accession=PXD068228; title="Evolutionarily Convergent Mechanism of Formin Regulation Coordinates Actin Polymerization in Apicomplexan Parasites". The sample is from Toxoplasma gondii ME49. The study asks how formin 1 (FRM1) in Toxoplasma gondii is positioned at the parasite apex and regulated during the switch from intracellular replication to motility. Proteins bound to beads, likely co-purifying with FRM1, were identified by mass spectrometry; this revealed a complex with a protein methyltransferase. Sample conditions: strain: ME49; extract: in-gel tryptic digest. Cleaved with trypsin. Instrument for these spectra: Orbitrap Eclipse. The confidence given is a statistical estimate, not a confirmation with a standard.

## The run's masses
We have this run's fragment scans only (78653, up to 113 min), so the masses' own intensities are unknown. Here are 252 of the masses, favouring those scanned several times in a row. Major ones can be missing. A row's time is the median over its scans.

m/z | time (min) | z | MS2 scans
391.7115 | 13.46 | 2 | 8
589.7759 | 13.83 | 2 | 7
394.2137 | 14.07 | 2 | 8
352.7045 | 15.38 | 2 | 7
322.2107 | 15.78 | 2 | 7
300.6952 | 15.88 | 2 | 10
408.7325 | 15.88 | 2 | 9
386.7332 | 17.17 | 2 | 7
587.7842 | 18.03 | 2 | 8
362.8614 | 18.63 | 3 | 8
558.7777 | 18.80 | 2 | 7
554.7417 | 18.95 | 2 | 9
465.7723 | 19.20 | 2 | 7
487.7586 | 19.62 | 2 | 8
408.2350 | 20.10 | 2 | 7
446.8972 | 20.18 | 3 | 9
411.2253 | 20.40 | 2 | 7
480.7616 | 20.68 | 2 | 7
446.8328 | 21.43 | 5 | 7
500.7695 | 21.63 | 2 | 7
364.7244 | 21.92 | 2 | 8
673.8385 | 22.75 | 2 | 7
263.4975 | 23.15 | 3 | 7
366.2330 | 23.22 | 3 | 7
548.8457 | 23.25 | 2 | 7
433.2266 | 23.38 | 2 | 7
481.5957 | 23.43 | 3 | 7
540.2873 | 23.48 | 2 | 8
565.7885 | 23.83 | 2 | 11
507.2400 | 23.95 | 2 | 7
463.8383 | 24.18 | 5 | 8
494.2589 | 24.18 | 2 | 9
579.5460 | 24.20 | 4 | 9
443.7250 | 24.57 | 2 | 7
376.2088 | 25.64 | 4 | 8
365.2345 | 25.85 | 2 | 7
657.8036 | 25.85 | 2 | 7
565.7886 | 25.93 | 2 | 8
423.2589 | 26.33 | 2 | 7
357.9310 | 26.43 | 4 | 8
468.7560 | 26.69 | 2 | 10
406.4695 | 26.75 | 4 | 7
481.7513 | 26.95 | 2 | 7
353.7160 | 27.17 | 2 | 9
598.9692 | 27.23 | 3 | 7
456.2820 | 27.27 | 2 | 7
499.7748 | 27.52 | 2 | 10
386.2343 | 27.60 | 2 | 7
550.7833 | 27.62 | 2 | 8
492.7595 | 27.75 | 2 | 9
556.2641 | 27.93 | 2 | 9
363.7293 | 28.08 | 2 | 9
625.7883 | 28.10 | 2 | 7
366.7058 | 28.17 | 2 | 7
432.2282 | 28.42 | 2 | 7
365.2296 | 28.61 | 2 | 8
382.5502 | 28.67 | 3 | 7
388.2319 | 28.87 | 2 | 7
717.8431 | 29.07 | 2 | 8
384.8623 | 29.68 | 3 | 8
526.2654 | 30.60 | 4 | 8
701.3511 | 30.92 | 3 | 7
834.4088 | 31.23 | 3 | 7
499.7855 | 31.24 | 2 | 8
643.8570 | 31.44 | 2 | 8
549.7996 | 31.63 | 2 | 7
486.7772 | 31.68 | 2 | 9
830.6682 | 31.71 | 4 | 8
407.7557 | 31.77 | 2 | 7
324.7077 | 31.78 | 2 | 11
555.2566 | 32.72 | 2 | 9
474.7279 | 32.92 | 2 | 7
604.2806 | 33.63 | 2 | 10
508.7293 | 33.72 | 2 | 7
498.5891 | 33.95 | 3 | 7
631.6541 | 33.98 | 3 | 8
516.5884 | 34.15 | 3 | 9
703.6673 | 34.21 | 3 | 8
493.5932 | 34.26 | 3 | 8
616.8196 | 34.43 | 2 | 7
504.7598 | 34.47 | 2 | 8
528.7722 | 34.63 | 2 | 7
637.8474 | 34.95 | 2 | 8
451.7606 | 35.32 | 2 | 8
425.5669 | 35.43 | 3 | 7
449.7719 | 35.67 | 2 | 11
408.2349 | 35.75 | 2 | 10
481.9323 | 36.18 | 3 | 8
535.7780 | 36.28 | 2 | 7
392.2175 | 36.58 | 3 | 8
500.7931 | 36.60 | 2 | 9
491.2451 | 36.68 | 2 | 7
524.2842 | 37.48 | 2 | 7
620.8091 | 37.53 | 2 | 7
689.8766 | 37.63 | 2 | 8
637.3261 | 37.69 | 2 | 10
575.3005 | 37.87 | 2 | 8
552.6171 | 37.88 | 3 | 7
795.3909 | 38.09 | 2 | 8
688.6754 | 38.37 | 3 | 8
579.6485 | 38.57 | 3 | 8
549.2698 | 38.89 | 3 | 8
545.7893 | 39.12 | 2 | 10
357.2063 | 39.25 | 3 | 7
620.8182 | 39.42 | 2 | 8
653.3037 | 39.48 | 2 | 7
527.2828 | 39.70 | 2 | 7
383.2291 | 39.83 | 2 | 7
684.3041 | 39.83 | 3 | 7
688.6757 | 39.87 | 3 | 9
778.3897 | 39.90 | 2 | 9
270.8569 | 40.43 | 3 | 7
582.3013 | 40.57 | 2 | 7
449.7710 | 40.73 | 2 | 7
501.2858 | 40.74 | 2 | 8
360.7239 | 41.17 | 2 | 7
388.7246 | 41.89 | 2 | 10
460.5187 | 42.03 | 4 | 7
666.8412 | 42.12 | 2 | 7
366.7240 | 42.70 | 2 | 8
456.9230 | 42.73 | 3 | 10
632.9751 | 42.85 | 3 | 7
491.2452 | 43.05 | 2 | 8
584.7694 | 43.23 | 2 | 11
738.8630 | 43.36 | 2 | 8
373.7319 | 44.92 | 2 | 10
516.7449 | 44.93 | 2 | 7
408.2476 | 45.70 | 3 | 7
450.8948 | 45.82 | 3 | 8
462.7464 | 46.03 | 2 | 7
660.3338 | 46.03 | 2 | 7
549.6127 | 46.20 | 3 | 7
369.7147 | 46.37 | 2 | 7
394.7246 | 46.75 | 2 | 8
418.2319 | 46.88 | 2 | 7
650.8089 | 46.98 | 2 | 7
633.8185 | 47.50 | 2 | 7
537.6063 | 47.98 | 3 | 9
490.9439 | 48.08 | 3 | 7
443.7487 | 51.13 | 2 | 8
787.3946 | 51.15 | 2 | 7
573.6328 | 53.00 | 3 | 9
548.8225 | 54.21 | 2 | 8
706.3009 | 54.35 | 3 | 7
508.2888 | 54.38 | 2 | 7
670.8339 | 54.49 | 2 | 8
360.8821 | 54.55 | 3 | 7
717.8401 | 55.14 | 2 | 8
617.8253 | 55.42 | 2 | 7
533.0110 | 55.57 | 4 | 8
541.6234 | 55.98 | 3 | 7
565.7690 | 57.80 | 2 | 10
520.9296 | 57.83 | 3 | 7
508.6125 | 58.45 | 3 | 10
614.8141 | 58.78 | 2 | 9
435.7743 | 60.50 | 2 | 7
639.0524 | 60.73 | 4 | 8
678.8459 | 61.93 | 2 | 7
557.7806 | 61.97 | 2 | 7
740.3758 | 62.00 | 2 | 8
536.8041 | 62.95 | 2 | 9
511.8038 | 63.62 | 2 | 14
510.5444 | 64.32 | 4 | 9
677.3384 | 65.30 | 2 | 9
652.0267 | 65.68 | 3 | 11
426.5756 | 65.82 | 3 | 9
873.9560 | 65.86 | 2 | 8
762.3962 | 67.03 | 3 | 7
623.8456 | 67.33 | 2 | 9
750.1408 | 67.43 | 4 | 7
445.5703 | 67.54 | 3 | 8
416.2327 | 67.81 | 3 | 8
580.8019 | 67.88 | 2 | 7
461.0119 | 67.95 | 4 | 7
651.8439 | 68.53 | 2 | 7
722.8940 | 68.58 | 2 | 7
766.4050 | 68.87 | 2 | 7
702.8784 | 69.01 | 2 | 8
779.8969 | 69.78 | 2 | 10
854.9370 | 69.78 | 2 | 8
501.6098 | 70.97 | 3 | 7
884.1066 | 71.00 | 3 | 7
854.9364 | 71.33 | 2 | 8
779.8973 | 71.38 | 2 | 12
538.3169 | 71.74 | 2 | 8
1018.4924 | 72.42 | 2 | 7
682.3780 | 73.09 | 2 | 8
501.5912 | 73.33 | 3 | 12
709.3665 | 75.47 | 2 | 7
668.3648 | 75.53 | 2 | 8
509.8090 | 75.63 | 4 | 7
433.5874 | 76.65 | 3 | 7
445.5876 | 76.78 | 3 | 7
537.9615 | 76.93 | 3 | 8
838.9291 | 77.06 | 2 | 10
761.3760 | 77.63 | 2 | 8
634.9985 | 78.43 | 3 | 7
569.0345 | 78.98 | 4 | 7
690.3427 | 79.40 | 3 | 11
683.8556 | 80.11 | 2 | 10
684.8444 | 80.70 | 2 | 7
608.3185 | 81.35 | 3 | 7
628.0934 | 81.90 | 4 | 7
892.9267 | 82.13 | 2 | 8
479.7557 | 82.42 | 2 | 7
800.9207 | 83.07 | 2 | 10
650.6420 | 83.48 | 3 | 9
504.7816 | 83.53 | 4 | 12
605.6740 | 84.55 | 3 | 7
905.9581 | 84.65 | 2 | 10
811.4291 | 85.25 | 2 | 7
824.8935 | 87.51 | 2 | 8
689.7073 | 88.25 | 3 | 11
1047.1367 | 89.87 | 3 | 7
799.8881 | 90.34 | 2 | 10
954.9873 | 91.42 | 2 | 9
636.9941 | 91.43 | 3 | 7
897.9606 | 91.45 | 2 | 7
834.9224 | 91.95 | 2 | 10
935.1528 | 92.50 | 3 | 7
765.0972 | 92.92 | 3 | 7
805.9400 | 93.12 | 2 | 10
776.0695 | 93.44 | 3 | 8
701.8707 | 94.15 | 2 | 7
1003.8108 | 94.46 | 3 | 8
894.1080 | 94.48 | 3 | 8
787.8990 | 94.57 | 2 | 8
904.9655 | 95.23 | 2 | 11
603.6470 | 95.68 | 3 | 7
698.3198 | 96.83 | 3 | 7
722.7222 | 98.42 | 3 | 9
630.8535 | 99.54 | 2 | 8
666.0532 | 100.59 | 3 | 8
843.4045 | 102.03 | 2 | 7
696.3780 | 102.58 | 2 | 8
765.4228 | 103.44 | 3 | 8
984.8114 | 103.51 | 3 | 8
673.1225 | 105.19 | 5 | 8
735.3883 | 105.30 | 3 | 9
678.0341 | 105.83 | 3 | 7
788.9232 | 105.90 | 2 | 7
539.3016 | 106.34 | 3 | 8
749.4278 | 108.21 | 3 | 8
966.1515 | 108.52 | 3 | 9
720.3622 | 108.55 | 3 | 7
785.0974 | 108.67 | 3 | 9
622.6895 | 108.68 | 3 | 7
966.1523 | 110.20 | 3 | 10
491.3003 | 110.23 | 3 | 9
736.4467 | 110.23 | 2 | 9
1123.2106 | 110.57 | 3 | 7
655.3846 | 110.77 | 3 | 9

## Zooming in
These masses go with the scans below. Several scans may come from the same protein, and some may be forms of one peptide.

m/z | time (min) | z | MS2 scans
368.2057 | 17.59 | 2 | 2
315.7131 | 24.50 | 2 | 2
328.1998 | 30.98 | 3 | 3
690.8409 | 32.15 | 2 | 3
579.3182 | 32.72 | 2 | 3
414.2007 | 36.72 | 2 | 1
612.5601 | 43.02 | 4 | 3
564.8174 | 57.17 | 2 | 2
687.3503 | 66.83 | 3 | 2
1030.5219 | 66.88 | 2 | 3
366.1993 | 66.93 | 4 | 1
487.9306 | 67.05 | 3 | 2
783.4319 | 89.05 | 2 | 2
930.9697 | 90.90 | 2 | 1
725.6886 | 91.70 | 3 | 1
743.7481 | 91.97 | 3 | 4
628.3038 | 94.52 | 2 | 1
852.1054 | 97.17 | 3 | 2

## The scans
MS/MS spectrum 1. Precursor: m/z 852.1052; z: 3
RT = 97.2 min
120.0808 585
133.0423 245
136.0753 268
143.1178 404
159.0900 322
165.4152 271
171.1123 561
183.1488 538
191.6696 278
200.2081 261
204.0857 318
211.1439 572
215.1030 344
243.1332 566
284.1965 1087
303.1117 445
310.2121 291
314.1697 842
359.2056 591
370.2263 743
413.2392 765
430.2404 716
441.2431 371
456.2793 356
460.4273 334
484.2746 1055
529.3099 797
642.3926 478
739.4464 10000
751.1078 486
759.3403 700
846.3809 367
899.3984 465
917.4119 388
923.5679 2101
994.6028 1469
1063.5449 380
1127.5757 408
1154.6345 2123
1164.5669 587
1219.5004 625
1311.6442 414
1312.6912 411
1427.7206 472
Interpretation: AVLEAPLSC[+57.0215]SVDSAC[+57.0215]AALPLVASPR (99%)
Explained peaks: 133.0423: imm(C(cam)), 143.1178: a2, 171.1123: b2, 183.1488: internal PL-CO, 211.1439: internal PL, 215.1030: internal VD, 243.1332: internal LE, 284.1965: b3, 303.1117: internal AC[+57.0215]A, 310.2121: internal PLV, 314.1697: internal LEA, 359.2056: y3, 370.2263: y7(2+), 413.2392: b4, 430.2404: y4, 456.2793: a5, 484.2746: b5, 529.3099: y5, 642.3926: y6, 739.4464: y7, 923.5679: y9, 994.6028: y10, 1127.5757: b11, 1154.6345: y11, 1312.6912: y13, 1427.7206: y14

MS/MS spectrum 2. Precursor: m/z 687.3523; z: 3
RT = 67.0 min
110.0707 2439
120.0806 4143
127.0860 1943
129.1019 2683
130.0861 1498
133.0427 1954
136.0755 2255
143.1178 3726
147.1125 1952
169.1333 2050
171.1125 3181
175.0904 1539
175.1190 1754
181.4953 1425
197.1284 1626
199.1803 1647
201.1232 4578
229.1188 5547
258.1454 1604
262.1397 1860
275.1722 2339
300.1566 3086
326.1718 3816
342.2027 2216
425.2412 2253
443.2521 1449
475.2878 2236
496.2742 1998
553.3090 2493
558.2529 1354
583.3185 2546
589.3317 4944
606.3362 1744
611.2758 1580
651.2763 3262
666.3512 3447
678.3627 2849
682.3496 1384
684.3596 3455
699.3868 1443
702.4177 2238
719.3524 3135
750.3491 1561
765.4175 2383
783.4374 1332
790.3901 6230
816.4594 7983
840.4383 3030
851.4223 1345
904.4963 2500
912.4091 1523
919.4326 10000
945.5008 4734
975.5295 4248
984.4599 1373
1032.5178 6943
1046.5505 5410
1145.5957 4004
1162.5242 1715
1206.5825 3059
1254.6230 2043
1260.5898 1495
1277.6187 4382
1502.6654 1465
Interpretation: VATSPVEVAC[+57.0215]TENLNSLQK (99%)
Explained peaks: 129.1019: y1-H2O, 130.0861: y1-NH3, 133.0427: imm(C(cam)), 143.1178: a2, 147.1125: y1, 171.1125: b2, 258.1454: y2-NH3, 275.1722: y2, 300.1566: internal EVA, 326.1718: internal PVE, 425.2412: internal PVEV, 475.2878: y4, 496.2742: internal PVEVA, 589.3317: y5, 666.3512: b7-H2O, 684.3596: b7, 702.4177: y6, 765.4175: b8-H2O, 816.4594: y7, 851.4223: y15(2+), 945.5008: y8, 1046.5505: y9, 1206.5825: y10, 1260.5898: y11-NH3, 1277.6187: y11
Another precursor seems to contribute: AMAFHPQEYSFVSC[+57.0215]AADK/3 at m/z 686.98, with 262.1397: y2, 558.2529: b5, 651.2763: y6, 750.3491: y7, 912.4091: b8

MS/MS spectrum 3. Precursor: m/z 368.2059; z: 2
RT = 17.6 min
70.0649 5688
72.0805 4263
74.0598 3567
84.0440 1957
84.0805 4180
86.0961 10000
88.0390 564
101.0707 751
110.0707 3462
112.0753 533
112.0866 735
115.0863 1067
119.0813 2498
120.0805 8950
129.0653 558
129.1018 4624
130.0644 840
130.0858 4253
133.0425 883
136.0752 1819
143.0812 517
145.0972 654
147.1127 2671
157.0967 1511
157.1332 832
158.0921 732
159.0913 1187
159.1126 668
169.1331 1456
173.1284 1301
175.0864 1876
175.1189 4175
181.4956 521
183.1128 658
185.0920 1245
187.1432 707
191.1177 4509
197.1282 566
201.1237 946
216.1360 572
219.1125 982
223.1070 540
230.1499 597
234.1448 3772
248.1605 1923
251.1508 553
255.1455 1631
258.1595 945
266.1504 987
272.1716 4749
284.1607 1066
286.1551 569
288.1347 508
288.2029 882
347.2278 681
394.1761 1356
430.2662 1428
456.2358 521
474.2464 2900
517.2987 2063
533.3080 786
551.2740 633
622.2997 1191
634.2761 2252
Interpretation: AFSPVSK (95%)
Explained peaks: 70.0649: imm(P), 72.0805: imm(V), 84.0805: imm(K-NH3), 120.0805: imm(F), 129.1018: y1-H2O, 130.0858: y1-NH3, 147.1127: y1, 191.1177: a2, 216.1360: y2-H2O, 219.1125: b2, 234.1448: y2, 266.1504: internal SPV-H2O, 284.1607: internal SPV, 288.1347: b3-H2O, 430.2662: y4, 517.2987: y5

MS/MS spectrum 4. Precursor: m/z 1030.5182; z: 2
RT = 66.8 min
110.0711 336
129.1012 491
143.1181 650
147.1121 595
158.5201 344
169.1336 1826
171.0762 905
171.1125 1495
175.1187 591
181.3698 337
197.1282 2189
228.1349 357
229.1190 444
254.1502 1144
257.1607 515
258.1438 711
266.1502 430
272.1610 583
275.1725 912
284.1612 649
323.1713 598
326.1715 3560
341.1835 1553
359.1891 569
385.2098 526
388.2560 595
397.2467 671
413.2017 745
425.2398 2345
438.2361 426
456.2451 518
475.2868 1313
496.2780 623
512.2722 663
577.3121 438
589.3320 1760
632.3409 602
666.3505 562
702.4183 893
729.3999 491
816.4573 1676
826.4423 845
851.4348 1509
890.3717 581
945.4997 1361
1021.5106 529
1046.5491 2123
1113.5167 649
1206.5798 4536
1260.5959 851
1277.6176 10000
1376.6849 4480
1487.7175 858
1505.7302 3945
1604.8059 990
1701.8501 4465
Same neutral mass as scan 2, in a different charge state and at about the same time. The peaks in common include scan 2's y5, y6, y7, y8, y9, y10, y11 and y15(2+).
Interpretation: VATSPVEVAC[+57.0215]TENLNSLQK (99%)
Explained peaks: 129.1012: y1-H2O, 143.1181: a2, 147.1121: y1, 169.1336: internal PV-CO, 171.1125: b2, 197.1282: internal PV, 228.1349: internal NL, 229.1190: internal VE, 254.1502: b3-H2O, 257.1607: y2-H2O, 258.1438: y2-NH3, 266.1502: internal SPV-H2O, 272.1610: b3, 275.1725: y2, 284.1612: internal SPV, 326.1715: internal PVE, 341.1835: b4-H2O, 359.1891: b4, 385.2098: internal TSPV, 388.2560: y3, 413.2017: internal SPVE, 425.2398: internal PVEV, 438.2361: b5-H2O, 456.2451: b5, 475.2868: y4, 496.2780: internal PVEVA, 589.3320: y5, 666.3505: b7-H2O, 702.4183: y6, 816.4573: y7, 851.4348: y15(2+), 945.4997: y8, 1021.5106: parent-H2O(2+), 1046.5491: y9, 1206.5798: y10, 1260.5959: y11-NH3, 1277.6176: y11, 1376.6849: y12, 1487.7175: y13-H2O, 1505.7302: y13, 1604.8059: y14, 1701.8501: y15

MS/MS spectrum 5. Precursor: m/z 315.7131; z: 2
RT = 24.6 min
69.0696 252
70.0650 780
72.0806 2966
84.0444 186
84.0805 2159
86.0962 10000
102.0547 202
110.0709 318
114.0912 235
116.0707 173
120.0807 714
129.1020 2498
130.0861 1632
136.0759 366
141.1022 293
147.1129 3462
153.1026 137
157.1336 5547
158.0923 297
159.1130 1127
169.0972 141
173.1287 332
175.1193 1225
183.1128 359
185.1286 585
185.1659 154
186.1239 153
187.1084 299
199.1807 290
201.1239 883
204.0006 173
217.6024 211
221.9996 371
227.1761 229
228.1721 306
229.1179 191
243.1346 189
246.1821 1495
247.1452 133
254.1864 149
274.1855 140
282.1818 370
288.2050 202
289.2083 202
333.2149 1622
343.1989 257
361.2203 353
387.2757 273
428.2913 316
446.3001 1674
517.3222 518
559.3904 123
Interpretation: unassigned

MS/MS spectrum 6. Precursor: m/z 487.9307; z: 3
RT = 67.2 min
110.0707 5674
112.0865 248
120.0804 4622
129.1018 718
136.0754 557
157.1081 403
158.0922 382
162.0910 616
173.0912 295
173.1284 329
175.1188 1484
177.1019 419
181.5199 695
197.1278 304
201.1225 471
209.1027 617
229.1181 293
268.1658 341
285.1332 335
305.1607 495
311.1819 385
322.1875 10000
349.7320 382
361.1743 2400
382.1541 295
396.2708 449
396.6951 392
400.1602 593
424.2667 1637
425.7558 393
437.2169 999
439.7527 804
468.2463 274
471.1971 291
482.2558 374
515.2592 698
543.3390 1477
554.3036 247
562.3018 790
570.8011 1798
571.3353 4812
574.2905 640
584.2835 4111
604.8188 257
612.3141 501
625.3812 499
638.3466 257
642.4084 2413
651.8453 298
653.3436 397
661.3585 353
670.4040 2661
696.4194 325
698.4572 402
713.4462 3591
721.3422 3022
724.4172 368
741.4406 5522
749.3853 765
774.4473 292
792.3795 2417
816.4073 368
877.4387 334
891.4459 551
Interpretation: RPGLFVAHFDFR (99%)
Explained peaks: 110.0707: imm(H), 112.0865: imm(R-NH3), 120.0804: imm(F), 157.1081: y1-H2O, 158.0922: y1-NH3, 175.1188: y1, 209.1027: internal AH, 268.1658: internal PGL, 285.1332: internal HF, 305.1607: y2-NH3, 311.1819: b3, 322.1875: y2, 361.1743: y5(2+), 396.2708: a4, 396.6951: y6(2+), 400.1602: internal HFD, 424.2667: b4, 437.2169: y3, 439.7527: b8(2+), 471.1971: internal AHFD, 482.2558: parent-NH3(3+), 543.3390: a5, 554.3036: b5-NH3, 570.8011: b10(2+), 571.3353: b5, 584.2835: y4, 604.8188: y10(2+), 642.4084: a6, 653.3436: y11(2+), 670.4040: b6, 713.4462: a7, 721.3422: y5, 724.4172: b7-NH3, 741.4406: b7, 792.3795: y6, 891.4459: y7

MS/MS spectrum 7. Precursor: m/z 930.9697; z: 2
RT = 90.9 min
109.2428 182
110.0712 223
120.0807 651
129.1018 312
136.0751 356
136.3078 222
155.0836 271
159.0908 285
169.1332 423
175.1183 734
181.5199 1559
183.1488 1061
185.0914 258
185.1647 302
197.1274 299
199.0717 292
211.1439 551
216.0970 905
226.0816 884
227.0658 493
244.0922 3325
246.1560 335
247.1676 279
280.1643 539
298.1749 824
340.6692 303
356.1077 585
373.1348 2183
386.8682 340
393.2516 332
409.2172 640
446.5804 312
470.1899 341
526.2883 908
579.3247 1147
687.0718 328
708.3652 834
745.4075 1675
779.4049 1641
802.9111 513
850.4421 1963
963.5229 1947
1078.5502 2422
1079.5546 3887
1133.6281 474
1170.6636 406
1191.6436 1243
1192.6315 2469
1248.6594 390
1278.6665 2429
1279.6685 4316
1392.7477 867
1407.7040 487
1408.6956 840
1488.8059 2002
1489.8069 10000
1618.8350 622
Interpretation: NEEPLSLDLAAEGLYAR (99%)
Explained peaks: 136.0751: imm(Y), 175.1183: y1, 183.1488: internal PL-CO, 211.1439: internal PL, 216.0970: a2, 226.0816: b2-H2O, 227.0658: b2-NH3, 244.0922: b2, 246.1560: y2, 280.1643: internal PLS-H2O, 298.1749: internal PLS, 356.1077: b3-NH3, 373.1348: b3, 409.2172: y3, 470.1899: b4, 526.2883: internal PLSLD, 579.3247: y5, 708.3652: y6, 779.4049: y7, 850.4421: y8, 963.5229: y9, 1078.5502: y10, 1191.6436: y11, 1278.6665: y12, 1488.8059: y14

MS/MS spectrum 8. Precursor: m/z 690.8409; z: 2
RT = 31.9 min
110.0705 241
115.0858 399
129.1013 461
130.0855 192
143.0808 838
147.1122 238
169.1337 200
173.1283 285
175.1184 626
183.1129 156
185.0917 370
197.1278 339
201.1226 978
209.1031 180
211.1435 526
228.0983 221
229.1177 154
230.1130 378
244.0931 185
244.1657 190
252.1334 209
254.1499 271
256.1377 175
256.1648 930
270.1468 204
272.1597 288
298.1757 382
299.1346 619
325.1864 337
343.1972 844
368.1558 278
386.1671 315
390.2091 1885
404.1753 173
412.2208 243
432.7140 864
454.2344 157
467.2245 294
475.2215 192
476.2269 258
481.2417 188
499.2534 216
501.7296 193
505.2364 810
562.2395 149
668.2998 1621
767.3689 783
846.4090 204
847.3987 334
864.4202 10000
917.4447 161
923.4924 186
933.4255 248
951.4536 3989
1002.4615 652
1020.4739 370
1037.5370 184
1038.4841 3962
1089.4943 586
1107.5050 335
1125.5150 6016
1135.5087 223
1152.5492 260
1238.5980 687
Interpretation: AALSSSPVYDSQR (99%)
Explained peaks: 115.0858: a2, 143.0808: b2, 169.1337: internal PV-CO, 173.1283: internal LS-CO, 175.1184: y1, 183.1129: internal LS-H2O, 185.0917: internal SP, 197.1278: internal PV, 201.1226: internal LS, 254.1499: internal ALS-H2O, 256.1648: b3, 272.1597: internal ALS, 325.1864: b4-H2O, 343.1972: b4, 390.2091: y3, 412.2208: b5-H2O, 432.7140: y7(2+), 467.2245: y8-H2O(2+), 475.2215: internal PVYD, 476.2269: y8(2+), 499.2534: b6-H2O, 505.2364: y4, 668.2998: y5, 767.3689: y6, 846.4090: y7-H2O, 847.3987: y7-NH3, 864.4202: y7, 951.4536: y8, 1020.4739: y9-H2O, 1038.4841: y9, 1107.5050: y10-H2O, 1125.5150: y10, 1238.5980: y11

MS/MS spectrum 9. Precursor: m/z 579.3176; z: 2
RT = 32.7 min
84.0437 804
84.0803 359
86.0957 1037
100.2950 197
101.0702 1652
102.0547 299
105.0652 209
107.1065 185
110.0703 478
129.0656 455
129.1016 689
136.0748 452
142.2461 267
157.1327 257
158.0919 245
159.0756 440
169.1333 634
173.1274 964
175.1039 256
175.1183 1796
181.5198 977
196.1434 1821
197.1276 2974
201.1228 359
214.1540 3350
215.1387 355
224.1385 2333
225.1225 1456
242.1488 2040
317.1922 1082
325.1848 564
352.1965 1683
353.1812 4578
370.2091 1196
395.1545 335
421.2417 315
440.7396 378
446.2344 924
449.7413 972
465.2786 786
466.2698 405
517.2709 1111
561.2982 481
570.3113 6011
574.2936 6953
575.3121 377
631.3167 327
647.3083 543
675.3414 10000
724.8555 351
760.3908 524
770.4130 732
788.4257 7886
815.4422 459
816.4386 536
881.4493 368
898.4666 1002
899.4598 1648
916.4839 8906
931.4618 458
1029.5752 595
Interpretation: QLQLTGAEAAR (99%)
Explained peaks: 84.0437: imm(E-H2O), 86.0957: imm(L/I), 101.0702: a1, 102.0547: imm(E), 129.0656: internal GA, 158.0919: y1-NH3, 159.0756: internal TG, 175.1183: y1, 197.1276: internal LT-H2O, 214.1540: a2, 215.1387: internal LT, 224.1385: b2-H2O, 225.1225: b2-NH3, 242.1488: b2, 317.1922: y3, 352.1965: b3-H2O, 353.1812: b3-NH3, 370.2091: b3, 446.2344: y4, 449.7413: y9-H2O(2+), 465.2786: b4-H2O, 466.2698: b4-NH3, 517.2709: y5, 570.3113: parent-H2O(2+), 574.2936: y6, 675.3414: y7, 770.4130: y8-H2O, 788.4257: y8, 898.4666: y9-H2O, 899.4598: y9-NH3, 916.4839: y9, 1029.5752: y10

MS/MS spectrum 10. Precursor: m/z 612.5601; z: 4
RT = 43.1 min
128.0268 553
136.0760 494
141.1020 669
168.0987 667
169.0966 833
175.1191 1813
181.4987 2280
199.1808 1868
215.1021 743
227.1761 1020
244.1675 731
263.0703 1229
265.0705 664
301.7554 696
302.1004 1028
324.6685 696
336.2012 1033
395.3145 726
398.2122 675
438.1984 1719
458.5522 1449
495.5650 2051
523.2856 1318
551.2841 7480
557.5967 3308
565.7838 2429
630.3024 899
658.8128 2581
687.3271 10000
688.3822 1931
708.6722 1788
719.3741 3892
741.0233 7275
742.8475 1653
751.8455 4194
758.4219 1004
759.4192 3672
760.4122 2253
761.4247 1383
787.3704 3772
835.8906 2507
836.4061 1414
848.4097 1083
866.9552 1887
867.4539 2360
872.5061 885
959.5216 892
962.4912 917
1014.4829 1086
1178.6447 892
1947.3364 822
Interpretation: LLPPGGELPAEGGESEQDKRPDR (99%)
Explained peaks: 141.1020: internal PA-CO, 169.0966: internal PA, 175.1191: y1, 199.1808: a2, 227.1761: b2, 336.2012: y5(2+), 438.1984: internal PPGGE, 458.5522: y12(3+), 551.2841: internal PPGGEL, 557.5967: y15(3+), 565.7838: y9(2+), 630.3024: y10(2+), 658.8128: y11(2+), 687.3271: y12(2+), 708.6722: y20(3+), 741.0233: y21(3+), 742.8475: y13-H2O(2+), 751.8455: y13(2+), 787.3704: y14(2+), 835.8906: y15(2+)

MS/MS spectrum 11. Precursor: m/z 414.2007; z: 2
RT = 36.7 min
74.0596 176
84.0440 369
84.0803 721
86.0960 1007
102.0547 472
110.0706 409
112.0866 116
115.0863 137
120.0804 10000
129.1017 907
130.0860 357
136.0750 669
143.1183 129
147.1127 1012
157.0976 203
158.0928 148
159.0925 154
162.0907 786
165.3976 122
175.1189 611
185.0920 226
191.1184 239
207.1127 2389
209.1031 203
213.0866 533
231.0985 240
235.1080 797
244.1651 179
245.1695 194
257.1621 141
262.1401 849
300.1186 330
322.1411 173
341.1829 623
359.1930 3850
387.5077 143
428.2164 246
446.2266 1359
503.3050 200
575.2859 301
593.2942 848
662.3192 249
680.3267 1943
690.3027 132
Interpretation: FSFSPDK (99%)
Explained peaks: 84.0803: imm(K-NH3), 120.0804: imm(F), 129.1017: y1-H2O, 130.0860: y1-NH3, 147.1127: y1, 157.0976: internal SP-CO, 185.0920: internal SP, 207.1127: a2, 213.0866: internal PD, 235.1080: b2, 262.1401: y2, 300.1186: internal SPD, 322.1411: internal SFS, 341.1829: y3-H2O, 359.1930: y3, 428.2164: y4-H2O, 446.2266: y4, 575.2859: y5-H2O, 593.2942: y5, 662.3192: y6-H2O, 680.3267: y6

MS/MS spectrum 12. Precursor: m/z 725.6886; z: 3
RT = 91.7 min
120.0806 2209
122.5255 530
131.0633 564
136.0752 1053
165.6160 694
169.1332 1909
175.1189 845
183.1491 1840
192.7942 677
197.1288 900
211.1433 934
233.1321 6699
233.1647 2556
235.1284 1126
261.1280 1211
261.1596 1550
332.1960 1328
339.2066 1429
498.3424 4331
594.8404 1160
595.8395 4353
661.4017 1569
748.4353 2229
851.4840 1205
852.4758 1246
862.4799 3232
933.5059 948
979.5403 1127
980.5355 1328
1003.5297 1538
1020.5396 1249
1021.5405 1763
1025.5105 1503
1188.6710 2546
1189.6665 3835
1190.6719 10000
Interpretation: FLAFSETETESANSYPLLR (90%)
Explained peaks: 120.0806: imm(F), 136.0752: imm(Y), 175.1189: y1, 233.1647: a2, 261.1596: b2, 332.1960: b3, 498.3424: y4, 661.4017: y5, 748.4353: y6, 862.4799: y7, 933.5059: y8, 1003.5297: y9-NH3, 1020.5396: y9

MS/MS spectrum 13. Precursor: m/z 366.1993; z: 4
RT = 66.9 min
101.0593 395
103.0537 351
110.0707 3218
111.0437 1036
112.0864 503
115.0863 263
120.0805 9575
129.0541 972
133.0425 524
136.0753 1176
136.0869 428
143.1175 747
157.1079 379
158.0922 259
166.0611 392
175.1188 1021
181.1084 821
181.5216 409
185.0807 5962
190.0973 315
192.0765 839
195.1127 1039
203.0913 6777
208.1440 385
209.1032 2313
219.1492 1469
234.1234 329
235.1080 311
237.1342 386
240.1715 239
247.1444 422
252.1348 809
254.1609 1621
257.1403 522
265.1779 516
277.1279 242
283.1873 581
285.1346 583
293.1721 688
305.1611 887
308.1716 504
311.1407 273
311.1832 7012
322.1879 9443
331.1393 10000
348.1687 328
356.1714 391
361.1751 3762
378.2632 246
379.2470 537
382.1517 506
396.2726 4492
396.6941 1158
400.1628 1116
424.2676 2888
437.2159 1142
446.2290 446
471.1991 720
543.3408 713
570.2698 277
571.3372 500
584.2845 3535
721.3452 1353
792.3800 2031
Same neutral mass as scan 6, in a different charge state and at about the same time. Recurring here: scan 6's y1, y2, y3, y4, y5, y5(2+), y6 and y6(2+).
Interpretation: RPGLFVAHFDFR (99%)
Explained peaks: 110.0707: imm(H), 112.0864: imm(R-NH3), 120.0805: imm(F), 157.1079: y1-H2O, 158.0922: y1-NH3, 175.1188: y1, 181.1084: internal AH-CO, 209.1032: internal AH, 219.1492: internal FV-CO, 237.1342: b2-NH3, 247.1444: internal FV, 254.1609: b2, 257.1403: internal HF-CO, 283.1873: a3, 285.1346: internal HF, 293.1721: b3-H2O, 305.1611: y2-NH3, 308.1716: internal VAH, 311.1832: b3, 322.1879: y2, 356.1714: internal AHF, 361.1751: y5(2+), 396.2726: a4, 396.6941: y6(2+), 400.1628: internal HFD, 424.2676: b4, 437.2159: y3, 446.2290: y7(2+), 471.1991: internal AHFD, 543.3408: a5, 571.3372: b5, 584.2845: y4, 721.3452: y5, 792.3800: y6

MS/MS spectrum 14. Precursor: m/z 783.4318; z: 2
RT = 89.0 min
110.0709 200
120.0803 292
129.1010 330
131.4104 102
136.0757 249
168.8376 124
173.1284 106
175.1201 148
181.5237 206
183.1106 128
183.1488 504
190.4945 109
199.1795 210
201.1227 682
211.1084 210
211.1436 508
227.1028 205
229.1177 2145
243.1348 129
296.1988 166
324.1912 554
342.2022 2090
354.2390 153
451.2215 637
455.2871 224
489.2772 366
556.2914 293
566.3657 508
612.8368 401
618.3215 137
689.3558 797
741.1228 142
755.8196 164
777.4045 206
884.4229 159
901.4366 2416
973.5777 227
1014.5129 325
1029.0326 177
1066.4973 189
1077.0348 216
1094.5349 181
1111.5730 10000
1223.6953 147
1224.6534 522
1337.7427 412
Interpretation: EVLLPLPDAEGLSGR (99%)
Explained peaks: 175.1201: y1, 183.1488: internal LP-CO, 201.1227: a2, 211.1084: b2-H2O, 211.1436: internal LP, 229.1177: b2, 324.1912: b3-H2O, 342.2022: b3, 451.2215: y9(2+), 455.2871: b4, 489.2772: y5, 556.2914: y11(2+), 612.8368: y12(2+), 618.3215: y6, 689.3558: y7, 901.4366: y9, 1014.5129: y10, 1094.5349: y11-NH3, 1111.5730: y11, 1224.6534: y12, 1337.7427: y13

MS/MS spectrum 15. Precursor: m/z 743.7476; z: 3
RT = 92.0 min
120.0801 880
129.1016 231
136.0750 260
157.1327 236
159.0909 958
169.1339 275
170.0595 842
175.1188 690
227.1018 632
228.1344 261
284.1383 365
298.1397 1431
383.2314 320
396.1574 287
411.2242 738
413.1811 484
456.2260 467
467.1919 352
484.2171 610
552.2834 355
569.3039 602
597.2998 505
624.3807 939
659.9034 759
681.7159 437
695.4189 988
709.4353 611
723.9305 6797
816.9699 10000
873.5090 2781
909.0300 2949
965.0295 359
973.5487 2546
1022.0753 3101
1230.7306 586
Interpretation: WPEAIWGAAPVSVRPPGAVLR (99%)
Explained peaks: 159.0909: imm(W), 175.1188: y1, 227.1018: internal PE, 228.1344: internal GAV, 284.1383: b2, 298.1397: internal PEA, 411.2242: internal PEAI, 413.1811: b3, 456.2260: a4, 484.2171: b4, 569.3039: a5, 597.2998: b5, 624.3807: y12(2+), 659.9034: y13(2+), 681.7159: y20(3+), 695.4189: y14(2+), 709.4353: y7, 723.9305: y15(2+), 816.9699: y16(2+), 873.5090: y17(2+), 909.0300: y18(2+), 965.0295: y19-NH3(2+), 973.5487: y19(2+), 1022.0753: y20(2+), 1230.7306: y12-NH3

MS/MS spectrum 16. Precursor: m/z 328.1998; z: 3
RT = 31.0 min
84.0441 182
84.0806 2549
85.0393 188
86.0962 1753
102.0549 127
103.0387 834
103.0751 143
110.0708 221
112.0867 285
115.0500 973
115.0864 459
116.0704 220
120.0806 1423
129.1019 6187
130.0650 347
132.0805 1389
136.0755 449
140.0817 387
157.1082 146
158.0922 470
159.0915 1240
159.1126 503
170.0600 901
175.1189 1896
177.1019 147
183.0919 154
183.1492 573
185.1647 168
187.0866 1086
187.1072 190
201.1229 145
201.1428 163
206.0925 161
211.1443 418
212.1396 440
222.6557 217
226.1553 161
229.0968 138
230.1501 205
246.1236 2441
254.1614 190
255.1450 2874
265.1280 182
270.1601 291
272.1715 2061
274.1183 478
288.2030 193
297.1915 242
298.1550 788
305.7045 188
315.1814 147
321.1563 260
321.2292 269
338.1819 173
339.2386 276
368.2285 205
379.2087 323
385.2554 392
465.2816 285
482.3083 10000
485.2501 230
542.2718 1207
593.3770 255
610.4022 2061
Interpretation: VSWKPLPR (99%)
Explained peaks: 84.0806: imm(K-NH3), 86.0962: imm(L/I), 112.0867: imm(R-NH3), 157.1082: y1-H2O, 158.0922: y1-NH3, 159.0915: imm(W), 159.1126: a2, 175.1189: y1, 183.1492: internal PL-CO, 187.1072: b2, 211.1443: internal PL, 226.1553: internal KP, 246.1236: internal SW-CO, 254.1614: y2-H2O, 255.1450: y2-NH3, 272.1715: y2, 274.1183: internal SW, 297.1915: y5-NH3(2+), 305.7045: y5(2+), 315.1814: internal WK, 339.2386: internal KPL, 368.2285: y3-NH3, 385.2554: y3, 465.2816: y4-NH3, 482.3083: y4, 593.3770: y5-NH3, 610.4022: y5

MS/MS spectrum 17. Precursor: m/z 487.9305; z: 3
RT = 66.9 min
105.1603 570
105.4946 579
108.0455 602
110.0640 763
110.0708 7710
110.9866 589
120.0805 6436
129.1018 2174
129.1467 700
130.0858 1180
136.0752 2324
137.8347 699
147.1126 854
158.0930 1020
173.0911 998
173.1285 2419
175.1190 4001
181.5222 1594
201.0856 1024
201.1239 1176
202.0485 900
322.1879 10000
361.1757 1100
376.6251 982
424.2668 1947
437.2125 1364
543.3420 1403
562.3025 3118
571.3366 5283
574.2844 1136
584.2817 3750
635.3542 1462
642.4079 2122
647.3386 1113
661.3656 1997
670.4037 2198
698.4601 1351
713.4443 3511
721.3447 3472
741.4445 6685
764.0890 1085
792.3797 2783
The same precursor as scan 6 and at about the same time. Shared peaks include that scan's b7, y1, y2, y3, y4, y5, y5(2+) and y6.
Interpretation: RPGLFVAHFDFR (99%)
Explained peaks: 110.0708: imm(H), 120.0805: imm(F), 158.0930: y1-NH3, 175.1190: y1, 322.1879: y2, 361.1757: y5(2+), 424.2668: b4, 437.2125: y3, 543.3420: a5, 571.3366: b5, 584.2817: y4, 642.4079: a6, 670.4037: b6, 713.4443: a7, 721.3447: y5, 741.4445: b7, 792.3797: y6

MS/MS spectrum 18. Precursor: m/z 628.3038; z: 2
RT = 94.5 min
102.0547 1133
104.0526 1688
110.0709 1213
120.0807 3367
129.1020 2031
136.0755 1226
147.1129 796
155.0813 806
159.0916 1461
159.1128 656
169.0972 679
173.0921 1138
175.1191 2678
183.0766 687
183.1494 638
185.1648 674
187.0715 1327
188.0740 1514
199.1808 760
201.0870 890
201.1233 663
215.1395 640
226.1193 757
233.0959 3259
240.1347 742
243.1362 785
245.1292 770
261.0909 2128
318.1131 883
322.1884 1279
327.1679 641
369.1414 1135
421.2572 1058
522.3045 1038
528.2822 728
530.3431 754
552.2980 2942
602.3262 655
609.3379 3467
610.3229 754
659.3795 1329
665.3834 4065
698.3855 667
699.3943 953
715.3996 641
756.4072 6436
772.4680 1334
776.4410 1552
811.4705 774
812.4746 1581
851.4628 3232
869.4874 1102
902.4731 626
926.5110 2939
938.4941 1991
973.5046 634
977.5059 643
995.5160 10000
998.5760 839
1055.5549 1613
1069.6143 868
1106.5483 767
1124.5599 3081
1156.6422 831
Interpretation: MEGSWLMVFR (99%)
Explained peaks: 102.0547: imm(E), 104.0526: imm(M), 120.0807: imm(F), 159.0916: imm(W), 175.1191: y1, 187.0715: internal EG, 233.0959: a2, 261.0909: b2, 318.1131: b3, 322.1884: y2, 421.2572: y3, 552.2980: y4, 665.3834: y5, 851.4628: y6, 938.4941: y7, 977.5059: y8-H2O, 995.5160: y8, 1106.5483: y9-H2O, 1124.5599: y9

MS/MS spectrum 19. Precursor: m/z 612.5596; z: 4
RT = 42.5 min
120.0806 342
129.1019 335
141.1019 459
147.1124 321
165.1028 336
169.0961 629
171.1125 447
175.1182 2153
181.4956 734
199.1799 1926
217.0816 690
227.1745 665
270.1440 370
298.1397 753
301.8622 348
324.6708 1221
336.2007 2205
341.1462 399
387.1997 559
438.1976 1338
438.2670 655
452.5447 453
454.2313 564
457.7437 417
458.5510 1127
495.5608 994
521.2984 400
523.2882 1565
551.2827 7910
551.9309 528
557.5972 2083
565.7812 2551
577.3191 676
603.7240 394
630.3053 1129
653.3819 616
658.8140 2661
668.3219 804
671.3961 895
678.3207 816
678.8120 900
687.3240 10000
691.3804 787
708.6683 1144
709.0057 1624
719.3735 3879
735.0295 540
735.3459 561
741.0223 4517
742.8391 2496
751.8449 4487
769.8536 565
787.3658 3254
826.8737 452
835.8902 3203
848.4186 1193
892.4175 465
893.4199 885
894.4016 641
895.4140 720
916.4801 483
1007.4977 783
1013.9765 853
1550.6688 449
The same precursor as scan 10. The peaks in common include that scan's y12(2+), y12(3+), y13(2+), y14(2+), y15(2+), y15(3+), y20(3+) and y21(3+).
Interpretation: LLPPGGELPAEGGESEQDKRPDR (99%)
Explained peaks: 141.1019: internal PA-CO, 169.0961: internal PA, 175.1182: y1, 199.1799: a2, 217.0816: internal ES, 227.1745: b2, 298.1397: internal PAE, 336.2007: y5(2+), 341.1462: internal PGGE, 387.1997: y3, 438.1976: internal PPGGE, 454.2313: internal PGGEL, 457.7437: y7(2+), 458.5510: y12(3+), 551.2827: internal PPGGEL, 557.5972: y15(3+), 565.7812: y9(2+), 630.3053: y10(2+), 653.3819: y5-H2O, 658.8140: y11(2+), 671.3961: y5, 678.3207: y12-H2O(2+), 678.8120: y12-NH3(2+), 687.3240: y12(2+), 708.6683: y20(3+), 709.0057: y20(3+) 13C, 741.0223: y21(3+), 742.8391: y13-H2O(2+), 751.8449: y13(2+), 787.3658: y14(2+), 835.8902: y15(2+), 1013.9765: y19(2+)

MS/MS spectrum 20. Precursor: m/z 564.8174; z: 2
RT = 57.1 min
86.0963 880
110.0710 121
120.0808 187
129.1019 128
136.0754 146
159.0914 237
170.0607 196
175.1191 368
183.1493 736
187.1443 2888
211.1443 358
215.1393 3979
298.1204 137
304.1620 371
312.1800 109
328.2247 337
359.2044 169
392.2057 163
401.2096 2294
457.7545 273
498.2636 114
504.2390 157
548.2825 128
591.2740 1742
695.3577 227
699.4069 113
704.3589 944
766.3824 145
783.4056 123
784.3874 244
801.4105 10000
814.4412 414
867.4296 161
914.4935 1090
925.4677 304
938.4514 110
Interpretation: TLIPLSAEER (99%)
Explained peaks: 86.0963: imm(L/I), 175.1191: y1, 183.1493: internal IP-CO, 187.1443: a2, 211.1443: internal IP, 215.1393: b2, 304.1620: y2, 328.2247: b3, 392.2057: y7-H2O(2+), 401.2096: y7(2+), 457.7545: y8(2+), 504.2390: y4, 591.2740: y5, 704.3589: y6, 783.4056: y7-H2O, 784.3874: y7-NH3, 801.4105: y7, 914.4935: y8

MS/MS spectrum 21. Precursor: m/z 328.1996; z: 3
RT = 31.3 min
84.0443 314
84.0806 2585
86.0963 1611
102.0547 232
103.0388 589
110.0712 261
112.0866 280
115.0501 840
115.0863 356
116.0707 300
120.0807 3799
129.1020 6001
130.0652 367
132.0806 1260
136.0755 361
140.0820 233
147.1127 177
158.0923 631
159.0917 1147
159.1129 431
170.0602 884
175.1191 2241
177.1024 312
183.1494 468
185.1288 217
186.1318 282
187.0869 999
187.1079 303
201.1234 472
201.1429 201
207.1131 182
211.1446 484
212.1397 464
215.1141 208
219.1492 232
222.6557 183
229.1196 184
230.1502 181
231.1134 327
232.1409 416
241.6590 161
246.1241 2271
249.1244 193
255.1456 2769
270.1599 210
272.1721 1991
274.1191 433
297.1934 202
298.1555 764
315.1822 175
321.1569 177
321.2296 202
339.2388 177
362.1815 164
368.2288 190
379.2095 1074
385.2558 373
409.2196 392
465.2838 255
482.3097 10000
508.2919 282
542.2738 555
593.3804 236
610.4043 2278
The same precursor as scan 16 and at about the same time. Recurring here: that scan's b2, y1, y2, y3, y4 and y5.
Interpretation: VSWKPLPR (99%)
Explained peaks: 84.0806: imm(K-NH3), 86.0963: imm(L/I), 112.0866: imm(R-NH3), 158.0923: y1-NH3, 159.0917: imm(W), 159.1129: a2, 175.1191: y1, 183.1494: internal PL-CO, 187.1079: b2, 211.1446: internal PL, 241.6590: y4(2+), 246.1241: internal SW-CO, 255.1456: y2-NH3, 272.1721: y2, 274.1191: internal SW, 297.1934: y5-NH3(2+), 315.1822: internal WK, 339.2388: internal KPL, 368.2288: y3-NH3, 385.2558: y3, 465.2838: y4-NH3, 482.3097: y4, 593.3804: y5-NH3, 610.4043: y5

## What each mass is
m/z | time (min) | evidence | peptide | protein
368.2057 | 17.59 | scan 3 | AFSPVSK | Gpi16 subunit, GPI transamidase component protein (S8EMW6)
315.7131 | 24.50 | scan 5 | unknown | -
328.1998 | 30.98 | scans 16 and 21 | VSWKPLPR | Gpi16 subunit, GPI transamidase component protein (S8EMW6)
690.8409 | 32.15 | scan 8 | AALSSSPVYDSQR | Gpi16 subunit, GPI transamidase component protein (S8EMW6)
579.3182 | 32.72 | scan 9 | QLQLTGAEAAR | Gpi16 subunit, GPI transamidase component protein (S8EMW6)
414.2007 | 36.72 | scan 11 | FSFSPDK | Gpi16 subunit, GPI transamidase component protein (S8EMW6)
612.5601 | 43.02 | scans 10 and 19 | LLPPGGELPAEGGESEQDKRPDR | Gpi16 subunit, GPI transamidase component protein (S8EMW6)
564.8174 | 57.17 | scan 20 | TLIPLSAEER | Gpi16 subunit, GPI transamidase component protein (S8EMW6)
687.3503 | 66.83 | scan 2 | VATSPVEVAC[+57.0215]TENLNSLQK | Gpi16 subunit, GPI transamidase component protein (S8EMW6)
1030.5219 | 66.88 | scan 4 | VATSPVEVAC[+57.0215]TENLNSLQK | Gpi16 subunit, GPI transamidase component protein (S8EMW6)
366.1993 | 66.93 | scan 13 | RPGLFVAHFDFR | Gpi16 subunit, GPI transamidase component protein (S8EMW6)
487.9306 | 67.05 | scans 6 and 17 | RPGLFVAHFDFR | Gpi16 subunit, GPI transamidase component protein (S8EMW6)
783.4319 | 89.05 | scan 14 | EVLLPLPDAEGLSGR | Gpi16 subunit, GPI transamidase component protein (S8EMW6)
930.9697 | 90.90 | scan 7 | NEEPLSLDLAAEGLYAR | Gpi16 subunit, GPI transamidase component protein (S8EMW6)
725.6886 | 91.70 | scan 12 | FLAFSETETESANSYPLLR | Gpi16 subunit, GPI transamidase component protein (S8EMW6)
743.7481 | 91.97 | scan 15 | WPEAIWGAAPVSVRPPGAVLR | Gpi16 subunit, GPI transamidase component protein (S8EMW6)
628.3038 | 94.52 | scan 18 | MEGSWLMVFR | Gpi16 subunit, GPI transamidase component protein (S8EMW6)
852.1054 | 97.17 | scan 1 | AVLEAPLSC[+57.0215]SVDSAC[+57.0215]AALPLVASPR | Gpi16 subunit, GPI transamidase component protein (S8EMW6)

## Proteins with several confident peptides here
- Scans 1, 2, 3, 4, 6, 7, 8, 9, 10, 11, 12, 13, 14, 15, 16, 17, 18, 19, 20 and 21: 15 peptides of Gpi16 subunit, GPI transamidase component protein (TGME49_308000, S8EMW6). These scans cover residues 77-88, 91-100, 158-191, 243-261, 290-308, 365-387, 464-478, 498-507, 536-543, 567-584, 630-636, 660-684 and 698-714 of its 766 residues.